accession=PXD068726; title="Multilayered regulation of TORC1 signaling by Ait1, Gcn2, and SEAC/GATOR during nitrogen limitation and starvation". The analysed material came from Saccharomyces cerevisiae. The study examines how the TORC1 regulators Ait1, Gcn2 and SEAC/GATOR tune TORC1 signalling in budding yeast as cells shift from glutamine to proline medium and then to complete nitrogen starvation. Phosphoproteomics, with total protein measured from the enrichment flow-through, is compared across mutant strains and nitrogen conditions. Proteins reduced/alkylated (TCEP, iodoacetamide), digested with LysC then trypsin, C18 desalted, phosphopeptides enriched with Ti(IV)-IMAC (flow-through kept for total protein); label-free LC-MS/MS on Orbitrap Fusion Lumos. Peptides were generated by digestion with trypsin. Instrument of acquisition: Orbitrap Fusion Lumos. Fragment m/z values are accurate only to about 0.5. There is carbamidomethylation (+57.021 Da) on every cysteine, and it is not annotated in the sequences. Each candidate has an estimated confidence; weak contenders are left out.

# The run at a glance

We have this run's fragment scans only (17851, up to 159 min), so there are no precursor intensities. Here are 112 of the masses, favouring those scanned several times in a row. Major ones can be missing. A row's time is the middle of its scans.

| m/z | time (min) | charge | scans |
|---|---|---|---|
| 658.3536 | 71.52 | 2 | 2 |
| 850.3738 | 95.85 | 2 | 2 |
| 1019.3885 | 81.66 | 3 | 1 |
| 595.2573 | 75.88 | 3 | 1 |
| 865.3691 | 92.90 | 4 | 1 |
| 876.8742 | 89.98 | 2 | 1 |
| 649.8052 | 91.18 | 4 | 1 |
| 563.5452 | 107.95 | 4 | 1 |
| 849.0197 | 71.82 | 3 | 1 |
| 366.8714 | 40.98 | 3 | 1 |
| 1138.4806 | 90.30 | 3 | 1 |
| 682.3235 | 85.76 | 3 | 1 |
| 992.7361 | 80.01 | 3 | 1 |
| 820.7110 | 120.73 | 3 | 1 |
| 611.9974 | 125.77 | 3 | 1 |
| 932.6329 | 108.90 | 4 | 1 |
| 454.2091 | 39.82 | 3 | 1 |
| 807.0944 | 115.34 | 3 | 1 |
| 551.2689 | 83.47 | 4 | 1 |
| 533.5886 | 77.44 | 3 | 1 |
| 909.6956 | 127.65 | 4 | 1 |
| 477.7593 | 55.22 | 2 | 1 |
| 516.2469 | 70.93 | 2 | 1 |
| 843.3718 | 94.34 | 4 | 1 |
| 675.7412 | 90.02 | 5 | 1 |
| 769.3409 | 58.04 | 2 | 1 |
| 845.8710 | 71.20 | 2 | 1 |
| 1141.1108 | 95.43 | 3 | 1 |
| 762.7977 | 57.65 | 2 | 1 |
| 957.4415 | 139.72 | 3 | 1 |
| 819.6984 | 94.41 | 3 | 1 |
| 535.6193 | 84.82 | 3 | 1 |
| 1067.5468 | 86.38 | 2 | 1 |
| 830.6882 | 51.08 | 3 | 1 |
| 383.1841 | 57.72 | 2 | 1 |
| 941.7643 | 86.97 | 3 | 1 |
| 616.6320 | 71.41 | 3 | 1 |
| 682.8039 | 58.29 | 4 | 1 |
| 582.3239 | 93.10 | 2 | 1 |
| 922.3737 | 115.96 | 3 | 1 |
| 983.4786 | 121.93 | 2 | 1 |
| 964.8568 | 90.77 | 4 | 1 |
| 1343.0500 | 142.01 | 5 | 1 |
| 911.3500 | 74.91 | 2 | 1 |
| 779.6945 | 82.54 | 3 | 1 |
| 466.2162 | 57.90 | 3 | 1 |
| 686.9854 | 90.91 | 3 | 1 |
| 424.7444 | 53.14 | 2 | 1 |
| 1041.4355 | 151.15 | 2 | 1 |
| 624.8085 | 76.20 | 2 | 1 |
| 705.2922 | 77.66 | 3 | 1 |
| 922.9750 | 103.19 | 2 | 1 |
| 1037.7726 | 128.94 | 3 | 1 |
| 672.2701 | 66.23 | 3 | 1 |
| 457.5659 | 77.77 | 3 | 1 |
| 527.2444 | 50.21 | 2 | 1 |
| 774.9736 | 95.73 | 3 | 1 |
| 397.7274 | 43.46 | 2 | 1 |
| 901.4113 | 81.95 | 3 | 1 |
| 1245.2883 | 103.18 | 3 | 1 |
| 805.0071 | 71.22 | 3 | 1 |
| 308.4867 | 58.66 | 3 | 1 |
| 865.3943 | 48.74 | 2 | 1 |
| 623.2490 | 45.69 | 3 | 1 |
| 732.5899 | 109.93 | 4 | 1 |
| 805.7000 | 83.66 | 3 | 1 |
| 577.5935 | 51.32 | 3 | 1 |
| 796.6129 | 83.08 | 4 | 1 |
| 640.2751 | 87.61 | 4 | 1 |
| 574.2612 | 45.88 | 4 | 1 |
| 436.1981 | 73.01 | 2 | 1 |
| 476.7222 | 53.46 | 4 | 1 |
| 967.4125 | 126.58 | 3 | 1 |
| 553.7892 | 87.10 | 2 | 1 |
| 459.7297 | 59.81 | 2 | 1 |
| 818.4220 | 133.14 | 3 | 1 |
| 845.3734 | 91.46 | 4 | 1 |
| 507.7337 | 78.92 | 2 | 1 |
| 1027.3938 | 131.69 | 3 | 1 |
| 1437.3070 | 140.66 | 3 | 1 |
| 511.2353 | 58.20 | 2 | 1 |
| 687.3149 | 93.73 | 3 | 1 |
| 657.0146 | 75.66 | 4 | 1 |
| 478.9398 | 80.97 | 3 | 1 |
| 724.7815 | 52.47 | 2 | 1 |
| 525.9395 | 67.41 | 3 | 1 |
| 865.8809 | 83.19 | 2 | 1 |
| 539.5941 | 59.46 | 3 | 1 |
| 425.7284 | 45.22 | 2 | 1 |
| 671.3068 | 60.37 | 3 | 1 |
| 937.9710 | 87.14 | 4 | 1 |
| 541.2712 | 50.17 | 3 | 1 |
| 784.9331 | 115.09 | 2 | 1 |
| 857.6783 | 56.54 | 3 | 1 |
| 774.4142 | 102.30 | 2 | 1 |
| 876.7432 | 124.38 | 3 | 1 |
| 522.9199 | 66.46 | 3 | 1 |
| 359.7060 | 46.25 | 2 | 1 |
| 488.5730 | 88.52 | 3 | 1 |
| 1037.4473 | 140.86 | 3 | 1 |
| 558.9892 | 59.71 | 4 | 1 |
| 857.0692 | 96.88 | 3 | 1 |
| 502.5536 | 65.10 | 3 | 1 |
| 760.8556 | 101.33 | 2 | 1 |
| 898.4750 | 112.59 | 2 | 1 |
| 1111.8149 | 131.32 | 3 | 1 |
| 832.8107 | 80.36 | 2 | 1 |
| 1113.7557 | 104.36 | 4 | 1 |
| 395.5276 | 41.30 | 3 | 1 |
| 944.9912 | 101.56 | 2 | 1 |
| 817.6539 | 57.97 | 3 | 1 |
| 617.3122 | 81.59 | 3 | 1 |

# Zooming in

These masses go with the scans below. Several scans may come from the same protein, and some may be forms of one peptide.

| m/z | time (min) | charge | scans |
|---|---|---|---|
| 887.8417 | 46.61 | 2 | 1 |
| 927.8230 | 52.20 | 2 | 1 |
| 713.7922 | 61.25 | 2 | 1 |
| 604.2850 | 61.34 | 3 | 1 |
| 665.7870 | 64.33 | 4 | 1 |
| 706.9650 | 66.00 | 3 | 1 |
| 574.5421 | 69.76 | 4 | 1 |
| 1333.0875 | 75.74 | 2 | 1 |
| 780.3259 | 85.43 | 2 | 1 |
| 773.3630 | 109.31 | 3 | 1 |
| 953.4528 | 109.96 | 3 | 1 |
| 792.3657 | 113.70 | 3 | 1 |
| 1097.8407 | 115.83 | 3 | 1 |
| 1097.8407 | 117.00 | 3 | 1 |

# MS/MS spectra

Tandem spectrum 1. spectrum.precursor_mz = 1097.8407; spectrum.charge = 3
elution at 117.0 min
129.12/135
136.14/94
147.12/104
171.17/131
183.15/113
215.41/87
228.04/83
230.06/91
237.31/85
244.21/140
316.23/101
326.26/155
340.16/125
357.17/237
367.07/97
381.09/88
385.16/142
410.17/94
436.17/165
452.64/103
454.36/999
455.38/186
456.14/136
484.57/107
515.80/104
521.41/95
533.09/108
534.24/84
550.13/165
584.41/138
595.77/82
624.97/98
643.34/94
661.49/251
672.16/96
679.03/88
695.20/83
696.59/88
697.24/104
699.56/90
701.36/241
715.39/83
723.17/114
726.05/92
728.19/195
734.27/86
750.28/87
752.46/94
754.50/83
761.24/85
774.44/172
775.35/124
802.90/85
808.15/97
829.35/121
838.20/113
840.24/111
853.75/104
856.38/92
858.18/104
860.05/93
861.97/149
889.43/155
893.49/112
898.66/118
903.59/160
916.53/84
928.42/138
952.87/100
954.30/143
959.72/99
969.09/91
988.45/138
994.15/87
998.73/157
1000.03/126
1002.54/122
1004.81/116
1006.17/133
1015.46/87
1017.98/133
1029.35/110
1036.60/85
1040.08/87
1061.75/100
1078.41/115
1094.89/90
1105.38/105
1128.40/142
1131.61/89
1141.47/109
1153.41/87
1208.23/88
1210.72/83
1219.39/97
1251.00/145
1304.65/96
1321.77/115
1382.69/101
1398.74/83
Best candidate: LRDLYLEQTES(ph)DSDFDEGSQANGSVPPLK with an M+1 precursor (0.40); LRDLYLEQTESDS(ph)DFDEGSQANGSVPPLK with an M+1 precursor (0.20); LRDLYLEQT(ph)ESDSDFDEGSQANGSVPPLK with an M+1 precursor (0.15); LRDLYLEQTESDSDFDEGS(ph)QANGSVPPLK with an M+1 precursor (0.05)
Same sequence; the site is what is uncertain.
Source protein: Calcium/calmodulin-dependent protein kinase I (CMK1, P27466)
Fragment annotation (first sequence):
454.36,y4
661.49,b5
357.17,y3 or a3
455.38,y4 iso1
774.44,b6
903.59,b7
385.16,b3
129.12,y1-H2O
147.12,y1
136.14,imm Y
643.34,b5-H2O
1015.46,y19^2
1398.74,y14

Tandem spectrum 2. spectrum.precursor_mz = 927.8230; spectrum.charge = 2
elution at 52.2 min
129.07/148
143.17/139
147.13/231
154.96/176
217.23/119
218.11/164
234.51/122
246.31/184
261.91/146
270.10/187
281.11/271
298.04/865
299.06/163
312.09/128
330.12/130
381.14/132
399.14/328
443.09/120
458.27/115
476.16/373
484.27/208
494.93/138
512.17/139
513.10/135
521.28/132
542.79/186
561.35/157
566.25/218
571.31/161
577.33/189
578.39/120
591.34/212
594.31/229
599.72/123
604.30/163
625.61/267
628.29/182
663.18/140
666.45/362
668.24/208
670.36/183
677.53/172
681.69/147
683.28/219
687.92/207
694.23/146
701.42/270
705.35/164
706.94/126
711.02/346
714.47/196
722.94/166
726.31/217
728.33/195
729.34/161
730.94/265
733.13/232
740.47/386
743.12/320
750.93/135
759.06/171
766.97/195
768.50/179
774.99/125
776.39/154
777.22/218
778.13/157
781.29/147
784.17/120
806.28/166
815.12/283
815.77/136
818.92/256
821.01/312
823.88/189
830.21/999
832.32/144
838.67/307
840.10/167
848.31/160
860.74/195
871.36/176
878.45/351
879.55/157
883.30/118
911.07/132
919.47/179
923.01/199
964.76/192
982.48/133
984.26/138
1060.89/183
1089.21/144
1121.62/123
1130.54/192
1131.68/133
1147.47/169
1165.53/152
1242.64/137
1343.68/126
Best candidate: HCTISS(ph)DTDS(ph)DSGNAK (0.40); HCTISSDT(ph)DS(ph)DSGNAK (0.20); HCTIS(ph)SDTDS(ph)DSGNAK (0.15); HCTISS(ph)DT(ph)DSDSGNAK (0.10)
Same sequence; the site is what is uncertain.
Source protein: Ribosome quality control complex subunit 2 (RQC2, Q12532)
Fragment annotation (first sequence):
298.04,b2
476.16,y5
878.45,parent-H3PO4^2
399.14,b3
147.13,y1
591.34,y6
668.24,b6-H3PO4
484.27,a4
270.10,a2
218.11,y2
571.31,a5
129.07,y1-H2O
1089.21,y10
512.17,b4
982.48,b8
381.14,b3-H2O
458.27,y5-H2O

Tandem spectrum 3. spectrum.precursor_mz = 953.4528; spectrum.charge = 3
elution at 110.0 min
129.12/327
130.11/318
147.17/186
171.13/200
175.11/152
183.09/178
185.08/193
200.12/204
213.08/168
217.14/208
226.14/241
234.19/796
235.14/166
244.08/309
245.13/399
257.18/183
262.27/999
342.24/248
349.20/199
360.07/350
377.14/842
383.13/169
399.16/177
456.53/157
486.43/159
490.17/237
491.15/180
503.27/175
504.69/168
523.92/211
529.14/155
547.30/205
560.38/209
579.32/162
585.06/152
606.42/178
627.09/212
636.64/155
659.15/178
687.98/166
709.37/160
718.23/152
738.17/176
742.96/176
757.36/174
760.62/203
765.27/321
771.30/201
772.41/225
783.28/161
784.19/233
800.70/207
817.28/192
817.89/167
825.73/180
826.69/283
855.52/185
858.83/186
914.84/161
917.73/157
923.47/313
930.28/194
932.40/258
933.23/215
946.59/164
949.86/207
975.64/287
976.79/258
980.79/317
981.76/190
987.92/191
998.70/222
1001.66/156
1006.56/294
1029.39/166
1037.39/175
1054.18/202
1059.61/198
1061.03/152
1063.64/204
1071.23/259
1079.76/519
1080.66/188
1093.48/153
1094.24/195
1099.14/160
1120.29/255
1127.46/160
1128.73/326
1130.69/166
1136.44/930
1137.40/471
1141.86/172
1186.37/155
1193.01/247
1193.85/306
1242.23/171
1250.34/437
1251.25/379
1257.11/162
Best candidate: NFDIIS(ph)ENSNDVRGGLDDVSKNEIK (0.85); NFDIISENS(ph)NDVRGGLDDVSKNEIK (0.15)
Same sequence; the site is what is uncertain.
Source protein: UPF0357 protein YCL012C (YCL012C, Q8J0M4)
Fragment annotation (first sequence):
262.27,b2
377.14,b3
234.19,a2
1079.76,y20-H3PO4^2
1250.34,y23-H3PO4^2
245.13,b2-NH3
360.07,b3-NH3 or y6^2
129.12,y1-H2O
1128.73,y20^2
765.27,y14^2
980.79,y18^2
923.47,y17^2
244.08,b2-H2O
1071.23,b19^2
932.40,y8
490.17,b4
772.41,b14-H3PO4^2
349.20,a3
817.28,y7
147.17,y1
503.27,y4
718.23,y6

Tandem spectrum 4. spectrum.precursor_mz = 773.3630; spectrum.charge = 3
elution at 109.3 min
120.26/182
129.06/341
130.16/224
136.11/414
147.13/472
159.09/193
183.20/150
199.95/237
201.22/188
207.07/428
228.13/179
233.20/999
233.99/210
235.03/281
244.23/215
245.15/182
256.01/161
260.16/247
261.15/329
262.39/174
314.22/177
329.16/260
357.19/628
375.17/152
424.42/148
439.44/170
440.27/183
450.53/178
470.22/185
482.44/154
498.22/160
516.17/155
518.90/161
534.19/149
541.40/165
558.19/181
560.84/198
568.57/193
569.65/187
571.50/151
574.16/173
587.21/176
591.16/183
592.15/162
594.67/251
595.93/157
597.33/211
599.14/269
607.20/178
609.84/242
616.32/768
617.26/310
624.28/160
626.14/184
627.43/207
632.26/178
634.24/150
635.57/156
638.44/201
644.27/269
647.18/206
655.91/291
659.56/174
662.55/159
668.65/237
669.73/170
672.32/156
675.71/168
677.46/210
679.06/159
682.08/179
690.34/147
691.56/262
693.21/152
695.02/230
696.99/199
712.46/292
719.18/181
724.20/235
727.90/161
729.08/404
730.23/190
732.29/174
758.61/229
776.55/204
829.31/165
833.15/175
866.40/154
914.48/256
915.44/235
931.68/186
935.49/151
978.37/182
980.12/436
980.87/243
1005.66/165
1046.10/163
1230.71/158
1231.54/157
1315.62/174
Best candidate: FLNINRVCSS(ph)DSDLPGSDIK with an M+1 precursor (0.50); FLNINRVCS(ph)SDSDLPGSDIK with an M+1 precursor (0.40); FLNINRVCSSDS(ph)DLPGSDIK with an M+1 precursor (0.05)
Same sequence; the site is what is uncertain.
Source protein: Calcium/calmodulin-dependent protein kinase I (CMK1, P27466)
Fragment annotation (first sequence):
233.20,a2
616.32,y6
357.19,b3-H2O or y3-H2O
147.13,y1
980.12,y18-H3PO4^2
129.06,y1-H2O
261.15,b2
617.26,y6 iso1
914.48,y9-NH3
260.16,y2
627.43,b10-H2O^2
470.22,b4-H2O
607.20,y11^2
866.40,y16-H3PO4^2
375.17,y3 or b3

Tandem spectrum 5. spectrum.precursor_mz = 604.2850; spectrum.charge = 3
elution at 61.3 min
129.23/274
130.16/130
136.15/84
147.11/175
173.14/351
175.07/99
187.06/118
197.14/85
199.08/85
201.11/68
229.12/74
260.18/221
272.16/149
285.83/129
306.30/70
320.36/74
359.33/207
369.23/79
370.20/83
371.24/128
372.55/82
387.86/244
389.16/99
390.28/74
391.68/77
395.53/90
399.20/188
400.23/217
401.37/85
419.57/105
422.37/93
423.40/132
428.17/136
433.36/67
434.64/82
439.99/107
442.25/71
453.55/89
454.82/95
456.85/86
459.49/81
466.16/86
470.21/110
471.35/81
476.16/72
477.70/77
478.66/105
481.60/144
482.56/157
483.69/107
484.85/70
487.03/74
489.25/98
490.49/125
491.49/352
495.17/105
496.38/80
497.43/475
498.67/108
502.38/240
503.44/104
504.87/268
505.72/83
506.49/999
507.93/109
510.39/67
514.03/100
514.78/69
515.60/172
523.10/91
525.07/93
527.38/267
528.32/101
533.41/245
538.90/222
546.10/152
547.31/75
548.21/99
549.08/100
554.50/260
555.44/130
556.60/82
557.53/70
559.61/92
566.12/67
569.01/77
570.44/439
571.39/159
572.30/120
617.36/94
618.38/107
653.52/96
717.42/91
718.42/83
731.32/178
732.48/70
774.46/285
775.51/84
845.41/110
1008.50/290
Best candidate: NS(ph)SHSNTGTAGFGLKPR (0.60); NSS(ph)HSNTGTAGFGLKPR (0.30)
Same sequence; the site is what is uncertain.
Source protein: Target of rapamycin complex 1 subunit TCO89 (TCO89, Q08921)
Fragment annotation (first sequence):
570.44,y5
774.46,y7
502.38,y10^2
400.23,y3
571.39,y5 iso1
272.16,y2
423.40,y8^2
845.41,y8
470.21,b10-H3PO4^2
495.17,b5-H3PO4
175.07,y1
653.52,y13^2
717.42,y6
775.51,y7 iso1
510.39,b10-H2O^2
433.36,b8^2

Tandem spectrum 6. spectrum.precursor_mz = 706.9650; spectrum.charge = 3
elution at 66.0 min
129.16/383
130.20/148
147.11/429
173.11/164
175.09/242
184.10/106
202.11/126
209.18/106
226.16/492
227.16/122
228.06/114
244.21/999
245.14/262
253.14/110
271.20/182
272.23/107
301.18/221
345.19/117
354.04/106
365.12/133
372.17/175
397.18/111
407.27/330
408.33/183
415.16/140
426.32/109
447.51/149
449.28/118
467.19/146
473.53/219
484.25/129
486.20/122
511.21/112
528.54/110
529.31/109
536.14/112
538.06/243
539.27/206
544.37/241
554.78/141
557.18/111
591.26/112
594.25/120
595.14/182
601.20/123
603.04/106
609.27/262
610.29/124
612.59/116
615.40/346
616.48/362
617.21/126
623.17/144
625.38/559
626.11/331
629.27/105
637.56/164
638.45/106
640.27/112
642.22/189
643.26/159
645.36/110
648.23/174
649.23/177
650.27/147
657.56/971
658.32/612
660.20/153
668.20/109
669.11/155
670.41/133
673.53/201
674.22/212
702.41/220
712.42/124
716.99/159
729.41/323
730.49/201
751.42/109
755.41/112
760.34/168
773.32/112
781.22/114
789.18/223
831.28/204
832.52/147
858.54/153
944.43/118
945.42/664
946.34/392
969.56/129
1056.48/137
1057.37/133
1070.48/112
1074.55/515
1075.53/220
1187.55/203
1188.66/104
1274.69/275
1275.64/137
Best candidate: SSS(ph)NSGSSASLESENAHYPK (0.65); SSSNS(ph)GSSASLESENAHYPK (0.15); SS(ph)SNSGSSASLESENAHYPK (0.10); S(ph)SSNSGSSASLESENAHYPK (0.05)
Same sequence; the site is what is uncertain.
Source protein: mRNA-binding protein PUF3 (PUF3, Q07807)
Fragment annotation (first sequence):
244.21,y2
945.42,y8
1074.55,y9
226.16,y2-H2O
147.11,y1
946.34,y8 iso1
129.16,y1-H2O
615.40,y5
407.27,y3
729.41,y6
1274.69,y11
175.09,b2
544.37,y4
789.18,y15^2
1075.53,y9 iso1
1187.55,y10
673.53,y12^2
730.49,y6 iso1
760.34,y14^2
716.99,y13^2
858.54,y7
1275.64,y11 iso1
1056.48,y9-H2O
712.42,y6-NH3
594.25,y10^2
1188.66,y10 iso1

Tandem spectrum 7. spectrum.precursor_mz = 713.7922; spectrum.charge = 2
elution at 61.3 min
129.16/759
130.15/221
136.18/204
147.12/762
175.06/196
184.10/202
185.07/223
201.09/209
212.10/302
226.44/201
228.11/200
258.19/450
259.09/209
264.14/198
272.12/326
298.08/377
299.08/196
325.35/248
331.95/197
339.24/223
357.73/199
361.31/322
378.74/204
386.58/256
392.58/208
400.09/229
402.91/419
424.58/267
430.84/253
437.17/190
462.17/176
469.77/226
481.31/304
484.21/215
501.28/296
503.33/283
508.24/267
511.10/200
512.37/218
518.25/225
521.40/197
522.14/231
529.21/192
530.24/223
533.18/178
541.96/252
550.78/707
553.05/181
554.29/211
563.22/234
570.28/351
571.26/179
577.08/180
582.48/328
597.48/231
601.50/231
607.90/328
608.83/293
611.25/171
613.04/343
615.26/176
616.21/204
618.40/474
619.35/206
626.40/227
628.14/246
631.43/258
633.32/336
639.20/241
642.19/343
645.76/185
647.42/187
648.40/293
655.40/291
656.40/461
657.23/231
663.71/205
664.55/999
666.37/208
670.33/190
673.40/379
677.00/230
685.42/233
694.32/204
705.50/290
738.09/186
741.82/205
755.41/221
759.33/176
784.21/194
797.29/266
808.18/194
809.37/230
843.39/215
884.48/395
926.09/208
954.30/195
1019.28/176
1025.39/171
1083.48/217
Best candidate: NNS(ph)FEHDNLEK (0.99)
Source protein: Ribosome quality control complex subunit 2 (RQC2, Q12532)
Fragment annotation:
664.55,parent-H3PO4^2
147.12,y1
129.16,y1-H2O
550.78,y9-H3PO4^2
618.40,y5
884.48,y7
298.08,b3-H3PO4
607.90,y10-H3PO4^2
212.10,b2-NH3
503.33,y4
809.37,b6
755.41,y6
201.09,a2
619.35,y5 iso1

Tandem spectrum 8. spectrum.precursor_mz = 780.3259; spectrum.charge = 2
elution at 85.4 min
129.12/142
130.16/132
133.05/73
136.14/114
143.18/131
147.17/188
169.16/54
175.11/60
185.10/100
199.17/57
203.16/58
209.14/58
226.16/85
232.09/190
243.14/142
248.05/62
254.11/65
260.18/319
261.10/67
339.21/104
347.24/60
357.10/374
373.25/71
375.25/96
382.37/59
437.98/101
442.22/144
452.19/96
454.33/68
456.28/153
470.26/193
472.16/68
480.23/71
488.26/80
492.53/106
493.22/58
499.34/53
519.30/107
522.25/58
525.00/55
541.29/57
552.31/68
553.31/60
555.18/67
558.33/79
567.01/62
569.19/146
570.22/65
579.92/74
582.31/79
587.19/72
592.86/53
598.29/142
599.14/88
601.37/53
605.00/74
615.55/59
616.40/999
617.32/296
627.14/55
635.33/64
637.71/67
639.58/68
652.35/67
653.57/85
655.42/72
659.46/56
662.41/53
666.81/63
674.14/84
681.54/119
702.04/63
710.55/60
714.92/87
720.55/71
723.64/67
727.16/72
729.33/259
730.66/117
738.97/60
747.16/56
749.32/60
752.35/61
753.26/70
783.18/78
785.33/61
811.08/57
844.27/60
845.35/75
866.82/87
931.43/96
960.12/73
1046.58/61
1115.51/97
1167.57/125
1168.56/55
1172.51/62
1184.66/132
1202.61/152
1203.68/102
Best candidate: VCSS(ph)DSDLPGSDIK (0.90); VCS(ph)SDSDLPGSDIK (0.10)
Same sequence; the site is what is uncertain.
Source protein: Calcium/calmodulin-dependent protein kinase I (CMK1, P27466)
Fragment annotation (first sequence):
616.40,y6
260.18,y2 or b2
617.32,y6 iso1
729.33,y7
232.09,a2
147.17,y1
1202.61,y12-H3PO4
243.14,y2-NH3 or b2-NH3
598.29,y6-H2O or y11-H2O^2
129.12,y1-H2O
519.30,y5
1203.68,y12-H3PO4 iso1
1115.51,y11-H3PO4
375.25,y3
931.43,y9
558.33,y11-H3PO4^2
1046.58,y10
347.24,b3

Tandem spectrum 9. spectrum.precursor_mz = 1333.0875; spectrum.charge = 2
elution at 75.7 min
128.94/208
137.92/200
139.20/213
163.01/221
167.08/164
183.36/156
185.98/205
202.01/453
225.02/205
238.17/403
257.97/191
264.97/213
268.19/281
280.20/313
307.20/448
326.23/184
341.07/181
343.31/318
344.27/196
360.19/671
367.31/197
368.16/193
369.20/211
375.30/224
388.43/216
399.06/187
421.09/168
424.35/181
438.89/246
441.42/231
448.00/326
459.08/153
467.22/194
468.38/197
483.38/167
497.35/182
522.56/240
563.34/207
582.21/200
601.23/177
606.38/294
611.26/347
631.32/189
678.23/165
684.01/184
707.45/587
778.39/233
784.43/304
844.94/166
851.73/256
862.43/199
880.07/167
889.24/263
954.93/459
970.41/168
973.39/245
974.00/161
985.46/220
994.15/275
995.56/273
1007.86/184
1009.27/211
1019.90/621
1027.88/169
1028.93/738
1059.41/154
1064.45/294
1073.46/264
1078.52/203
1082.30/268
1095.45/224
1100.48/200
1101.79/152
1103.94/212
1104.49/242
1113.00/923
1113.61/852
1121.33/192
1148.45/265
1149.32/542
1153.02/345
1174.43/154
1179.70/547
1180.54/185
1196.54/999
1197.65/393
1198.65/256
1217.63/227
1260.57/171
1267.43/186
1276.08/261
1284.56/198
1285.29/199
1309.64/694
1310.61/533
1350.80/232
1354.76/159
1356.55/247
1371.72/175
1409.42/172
Best candidate: NSAAPAS(ph)PLSNEHITSSTNSGSDANR (0.50); NSAAPASPLS(ph)NEHITSSTNSGSDANR (0.45)
Same sequence; the site is what is uncertain.
Source protein: Target of rapamycin complex 1 subunit TCO89 (TCO89, Q08921)
Fragment annotation (first sequence):
1196.54,y12
1113.00,y21^2
1309.64,y13
360.19,y3
1310.61,y13 iso1
202.01,b2
1197.65,y12 iso1
994.15,y19^2
1073.46,b11-NH3
889.24,b9 or y17^2
1276.08,y25^2
1356.55,b13
1095.45,y11
1078.52,y11-NH3
326.23,b4-H2O
601.23,y6-H2O
1371.72,b14-H3PO4
678.23,b8-H3PO4

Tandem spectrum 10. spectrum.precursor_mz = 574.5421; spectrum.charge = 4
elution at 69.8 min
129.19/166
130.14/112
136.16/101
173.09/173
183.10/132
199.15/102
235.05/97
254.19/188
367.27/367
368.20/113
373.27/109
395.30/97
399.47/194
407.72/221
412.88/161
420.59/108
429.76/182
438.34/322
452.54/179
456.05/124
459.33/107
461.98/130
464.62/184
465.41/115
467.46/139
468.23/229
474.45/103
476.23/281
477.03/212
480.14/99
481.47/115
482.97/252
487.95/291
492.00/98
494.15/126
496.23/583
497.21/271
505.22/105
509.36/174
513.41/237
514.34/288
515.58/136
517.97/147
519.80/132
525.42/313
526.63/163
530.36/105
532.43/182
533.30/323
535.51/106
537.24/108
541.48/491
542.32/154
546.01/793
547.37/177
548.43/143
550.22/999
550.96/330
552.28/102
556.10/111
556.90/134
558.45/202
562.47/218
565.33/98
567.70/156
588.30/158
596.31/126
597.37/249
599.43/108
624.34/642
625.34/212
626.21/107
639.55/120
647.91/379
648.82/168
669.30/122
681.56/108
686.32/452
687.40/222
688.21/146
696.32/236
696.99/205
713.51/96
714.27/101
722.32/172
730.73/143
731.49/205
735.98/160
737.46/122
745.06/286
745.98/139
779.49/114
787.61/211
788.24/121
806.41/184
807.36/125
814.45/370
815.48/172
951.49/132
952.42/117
Best candidate: RPLEQLS(ph)PTELHQGDRPNK (0.95); RPLEQLSPT(ph)ELHQGDRPNK (0.05)
Same sequence; the site is what is uncertain.
Source protein: Ty transcription activator TEC1 (TEC1, P18412)
Fragment annotation (first sequence):
550.22,parent-H3PO4^4
624.34,b5
496.23,b4
686.32,y6
647.91,y11^2
814.45,y7
367.27,b3
514.34,y4
597.37,y10^2
696.32,y12^2
687.40,y6 iso1
625.34,b5 iso1
254.19,b2
815.48,y7 iso1
951.49,y8
669.30,y6-NH3
737.46,b6
368.20,b3 iso1

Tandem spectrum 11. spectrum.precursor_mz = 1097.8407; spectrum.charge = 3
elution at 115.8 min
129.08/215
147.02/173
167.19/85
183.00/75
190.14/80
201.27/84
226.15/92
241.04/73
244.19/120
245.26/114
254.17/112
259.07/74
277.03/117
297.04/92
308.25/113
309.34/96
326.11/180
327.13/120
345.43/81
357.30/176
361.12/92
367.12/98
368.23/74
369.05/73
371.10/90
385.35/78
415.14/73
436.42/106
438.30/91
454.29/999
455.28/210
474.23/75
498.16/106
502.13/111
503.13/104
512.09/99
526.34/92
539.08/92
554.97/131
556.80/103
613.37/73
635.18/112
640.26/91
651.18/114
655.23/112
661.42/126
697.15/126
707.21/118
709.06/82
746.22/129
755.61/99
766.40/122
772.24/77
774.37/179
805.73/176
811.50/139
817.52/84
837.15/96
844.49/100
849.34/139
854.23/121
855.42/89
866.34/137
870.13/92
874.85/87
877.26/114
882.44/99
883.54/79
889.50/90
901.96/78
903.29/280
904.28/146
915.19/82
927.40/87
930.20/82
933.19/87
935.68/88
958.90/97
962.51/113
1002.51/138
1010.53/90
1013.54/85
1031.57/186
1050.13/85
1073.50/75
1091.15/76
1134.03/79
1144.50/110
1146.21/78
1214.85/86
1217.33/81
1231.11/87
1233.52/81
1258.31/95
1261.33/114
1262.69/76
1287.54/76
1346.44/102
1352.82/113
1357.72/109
Best candidate: LRDLYLEQTES(ph)DSDFDEGSQANGSVPPLK with an M+1 precursor (0.35); LRDLYLEQTESDSDFDEGS(ph)QANGSVPPLK with an M+1 precursor (0.25); LRDLYLEQTESDS(ph)DFDEGSQANGSVPPLK with an M+1 precursor (0.20); LRDLYLEQT(ph)ESDSDFDEGSQANGSVPPLK with an M+1 precursor (0.15)
Same sequence; the site is what is uncertain.
Source protein: Calcium/calmodulin-dependent protein kinase I (CMK1, P27466)
Fragment annotation (first sequence):
454.29,y4
903.29,b7
129.08,y1-H2O
455.28,y4 iso1
1031.57,b8
774.37,b6
357.30,y3
147.02,y1
904.28,b7 iso1
811.50,y8
661.42,b5
498.16,b4
882.44,y9
367.12,b3-H2O
640.26,y6
1010.53,y10
1013.54,b8-H2O
385.35,b3
772.24,b12^2

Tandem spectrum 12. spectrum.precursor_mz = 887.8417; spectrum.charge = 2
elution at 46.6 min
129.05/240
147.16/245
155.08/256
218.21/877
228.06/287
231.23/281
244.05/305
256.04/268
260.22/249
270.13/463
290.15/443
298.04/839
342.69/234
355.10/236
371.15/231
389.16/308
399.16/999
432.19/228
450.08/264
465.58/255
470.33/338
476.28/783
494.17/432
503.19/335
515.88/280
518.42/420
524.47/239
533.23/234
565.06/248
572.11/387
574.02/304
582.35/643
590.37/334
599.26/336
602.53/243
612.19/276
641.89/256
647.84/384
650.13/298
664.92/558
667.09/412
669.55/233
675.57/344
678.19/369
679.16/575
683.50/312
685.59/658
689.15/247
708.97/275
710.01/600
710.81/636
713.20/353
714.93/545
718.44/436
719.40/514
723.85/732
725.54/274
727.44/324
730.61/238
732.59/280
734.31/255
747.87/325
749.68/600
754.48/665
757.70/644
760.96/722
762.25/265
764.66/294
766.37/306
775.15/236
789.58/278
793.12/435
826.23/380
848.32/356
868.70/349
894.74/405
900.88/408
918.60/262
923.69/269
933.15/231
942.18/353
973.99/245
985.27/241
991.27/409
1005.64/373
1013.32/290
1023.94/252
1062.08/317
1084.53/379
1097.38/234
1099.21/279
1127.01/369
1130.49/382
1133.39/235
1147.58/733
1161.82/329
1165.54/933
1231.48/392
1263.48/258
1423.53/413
Best candidate: HCTISS(ph)DTDSDSGNAK (0.70); HCTIS(ph)SDTDSDSGNAK (0.25)
Same sequence; the site is what is uncertain.
Source protein: Ribosome quality control complex subunit 2 (RQC2, Q12532)
Fragment annotation (first sequence):
399.16,b3
1165.54,y12-H3PO4
218.21,y2
298.04,b2
476.28,y5
270.13,a2
793.12,y8
494.17,b4-H2O
678.19,y7
599.26,b5
389.16,y4
766.37,b6
1263.48,y12
147.16,y1
129.05,y1-H2O
1097.38,b9
371.15,a3 or y4-H2O

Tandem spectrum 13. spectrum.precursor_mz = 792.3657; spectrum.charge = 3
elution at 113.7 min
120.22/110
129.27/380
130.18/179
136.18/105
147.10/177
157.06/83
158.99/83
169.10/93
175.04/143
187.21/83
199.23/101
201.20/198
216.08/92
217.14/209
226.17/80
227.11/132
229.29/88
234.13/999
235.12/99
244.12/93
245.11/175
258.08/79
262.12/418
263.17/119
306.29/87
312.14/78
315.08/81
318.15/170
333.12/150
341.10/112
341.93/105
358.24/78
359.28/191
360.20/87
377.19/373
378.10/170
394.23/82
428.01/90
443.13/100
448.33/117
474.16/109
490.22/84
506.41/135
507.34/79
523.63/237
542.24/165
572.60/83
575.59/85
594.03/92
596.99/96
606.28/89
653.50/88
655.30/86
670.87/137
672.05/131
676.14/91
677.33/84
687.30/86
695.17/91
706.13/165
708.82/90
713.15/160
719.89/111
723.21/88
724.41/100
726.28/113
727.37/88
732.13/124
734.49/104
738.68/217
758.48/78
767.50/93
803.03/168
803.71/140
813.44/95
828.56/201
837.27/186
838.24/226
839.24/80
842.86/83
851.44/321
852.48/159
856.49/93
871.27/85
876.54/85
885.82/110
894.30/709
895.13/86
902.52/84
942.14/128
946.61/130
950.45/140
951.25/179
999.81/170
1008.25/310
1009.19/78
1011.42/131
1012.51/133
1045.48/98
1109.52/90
Best candidate: NFDIIS(ph)ENSNDVRGGLDDVSK with an M+1 precursor (0.70); NFDIISENS(ph)NDVRGGLDDVSK with an M+1 precursor (0.30)
Same sequence; the site is what is uncertain.
Source protein: UPF0357 protein YCL012C (YCL012C, Q8J0M4)
Fragment annotation (first sequence):
234.13,y2
894.30,y17-H3PO4^2
262.12,b2
129.27,y1-H2O
377.19,b3
1008.25,y19-H3PO4^2
523.63,y10^2
738.68,y14^2
147.10,y1
803.03,y15^2
333.12,y3
946.61,y9
448.33,y4
120.22,imm F
1045.48,y10
244.12,b2-H2O
490.22,b4
358.24,y7-H2O^2

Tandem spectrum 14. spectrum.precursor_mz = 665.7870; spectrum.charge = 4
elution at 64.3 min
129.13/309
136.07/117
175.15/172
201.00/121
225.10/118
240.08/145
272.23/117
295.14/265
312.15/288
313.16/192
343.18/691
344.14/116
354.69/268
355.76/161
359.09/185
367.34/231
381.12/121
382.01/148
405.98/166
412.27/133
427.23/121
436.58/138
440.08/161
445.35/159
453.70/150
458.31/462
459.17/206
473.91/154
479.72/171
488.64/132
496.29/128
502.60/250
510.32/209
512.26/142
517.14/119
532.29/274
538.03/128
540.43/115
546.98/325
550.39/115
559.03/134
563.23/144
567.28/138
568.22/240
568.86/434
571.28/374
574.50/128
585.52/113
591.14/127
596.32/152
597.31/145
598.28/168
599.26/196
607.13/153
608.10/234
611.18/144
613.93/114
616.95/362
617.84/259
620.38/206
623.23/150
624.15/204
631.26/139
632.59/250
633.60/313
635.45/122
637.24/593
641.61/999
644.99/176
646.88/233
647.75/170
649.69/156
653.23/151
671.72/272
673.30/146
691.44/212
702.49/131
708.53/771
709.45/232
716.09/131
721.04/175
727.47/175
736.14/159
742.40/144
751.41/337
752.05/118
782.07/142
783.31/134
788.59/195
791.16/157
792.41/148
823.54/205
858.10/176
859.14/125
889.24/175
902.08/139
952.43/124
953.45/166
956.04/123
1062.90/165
Best candidate: S(ph)NQKPSHSDEQFDQEDHIDAPR (0.85); SNQKPSHS(ph)DEQFDQEDHIDAPR (0.05)
Same sequence; the site is what is uncertain.
Source protein: Target of rapamycin complex 1 subunit TCO89 (TCO89, Q08921)
Fragment annotation (first sequence):
641.61,parent-H3PO4^4
708.53,y6
343.18,y3
458.31,y4
571.28,y5
751.41,y19^3
546.98,b10-H3PO4^2
312.15,b3-H3PO4
709.45,y6 iso1
823.54,y7
858.10,y14^2
175.15,y1
736.14,y12^2
473.91,b8^2
952.43,y8
272.23,y2

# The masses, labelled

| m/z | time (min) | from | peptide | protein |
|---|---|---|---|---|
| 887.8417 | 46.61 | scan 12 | HCTISS(ph)DTDSDSGNAK (site uncertain) | RQC2 |
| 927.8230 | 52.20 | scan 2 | HCTISS(ph)DTDS(ph)DSGNAK (site uncertain) | RQC2 |
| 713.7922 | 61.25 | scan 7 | NNS(ph)FEHDNLEK | RQC2 |
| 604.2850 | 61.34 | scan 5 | NS(ph)SHSNTGTAGFGLKPR (site uncertain) | TCO89 |
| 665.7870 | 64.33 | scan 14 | S(ph)NQKPSHSDEQFDQEDHIDAPR (site uncertain) | TCO89 |
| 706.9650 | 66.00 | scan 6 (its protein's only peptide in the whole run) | SSS(ph)NSGSSASLESENAHYPK (site uncertain) | PUF3 (rests on one peptide) |
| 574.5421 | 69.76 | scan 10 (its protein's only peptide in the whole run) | RPLEQLS(ph)PTELHQGDRPNK (site uncertain) | TEC1 (rests on one peptide) |
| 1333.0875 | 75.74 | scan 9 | NSAAPAS(ph)PLSNEHITSSTNSGSDANR (site uncertain) | TCO89 |
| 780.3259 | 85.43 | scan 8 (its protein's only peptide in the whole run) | VCSS(ph)DSDLPGSDIK (site uncertain) | CMK1 (rests on one peptide) |
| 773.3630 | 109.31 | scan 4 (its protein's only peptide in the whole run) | FLNINRVCSS(ph)DSDLPGSDIK with an M+1 precursor (site uncertain) | CMK1 (rests on one peptide) |
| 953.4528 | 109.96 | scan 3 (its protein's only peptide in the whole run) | NFDIIS(ph)ENSNDVRGGLDDVSKNEIK (site uncertain) | YCL012C (rests on one peptide) |
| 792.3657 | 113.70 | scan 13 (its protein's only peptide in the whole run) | NFDIIS(ph)ENSNDVRGGLDDVSK with an M+1 precursor (site uncertain) | YCL012C (rests on one peptide) |
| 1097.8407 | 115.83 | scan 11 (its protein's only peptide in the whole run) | LRDLYLEQTES(ph)DSDFDEGSQANGSVPPLK with an M+1 precursor (site uncertain) | CMK1 (rests on one peptide) |
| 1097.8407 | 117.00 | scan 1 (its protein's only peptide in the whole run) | LRDLYLEQTES(ph)DSDFDEGSQANGSVPPLK with an M+1 precursor (site uncertain) | CMK1 (rests on one peptide) |

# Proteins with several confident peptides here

- Scans 1, 4, 8 and 11: 3 peptides of Calcium/calmodulin-dependent protein kinase I (CMK1, P27466). These scans cover residues 339-367 and 409-428 of its 446 residues.
- Scans 2, 7 and 12: 2 peptides of Ribosome quality control complex subunit 2 (RQC2, Q12532). These scans cover residues 778-788 and 793-808 of its 1038 residues.
- Scans 3 and 13: 2 peptides of UPF0357 protein YCL012C (YCL012C, Q8J0M4). These scans cover residues 66-90 of its 134 residues.
- Scans 5, 9 and 14: 3 peptides of Target of rapamycin complex 1 subunit TCO89 (TCO89, Q08921). These scans cover residues 118-134, 327-348 and 540-565 of its 799 residues.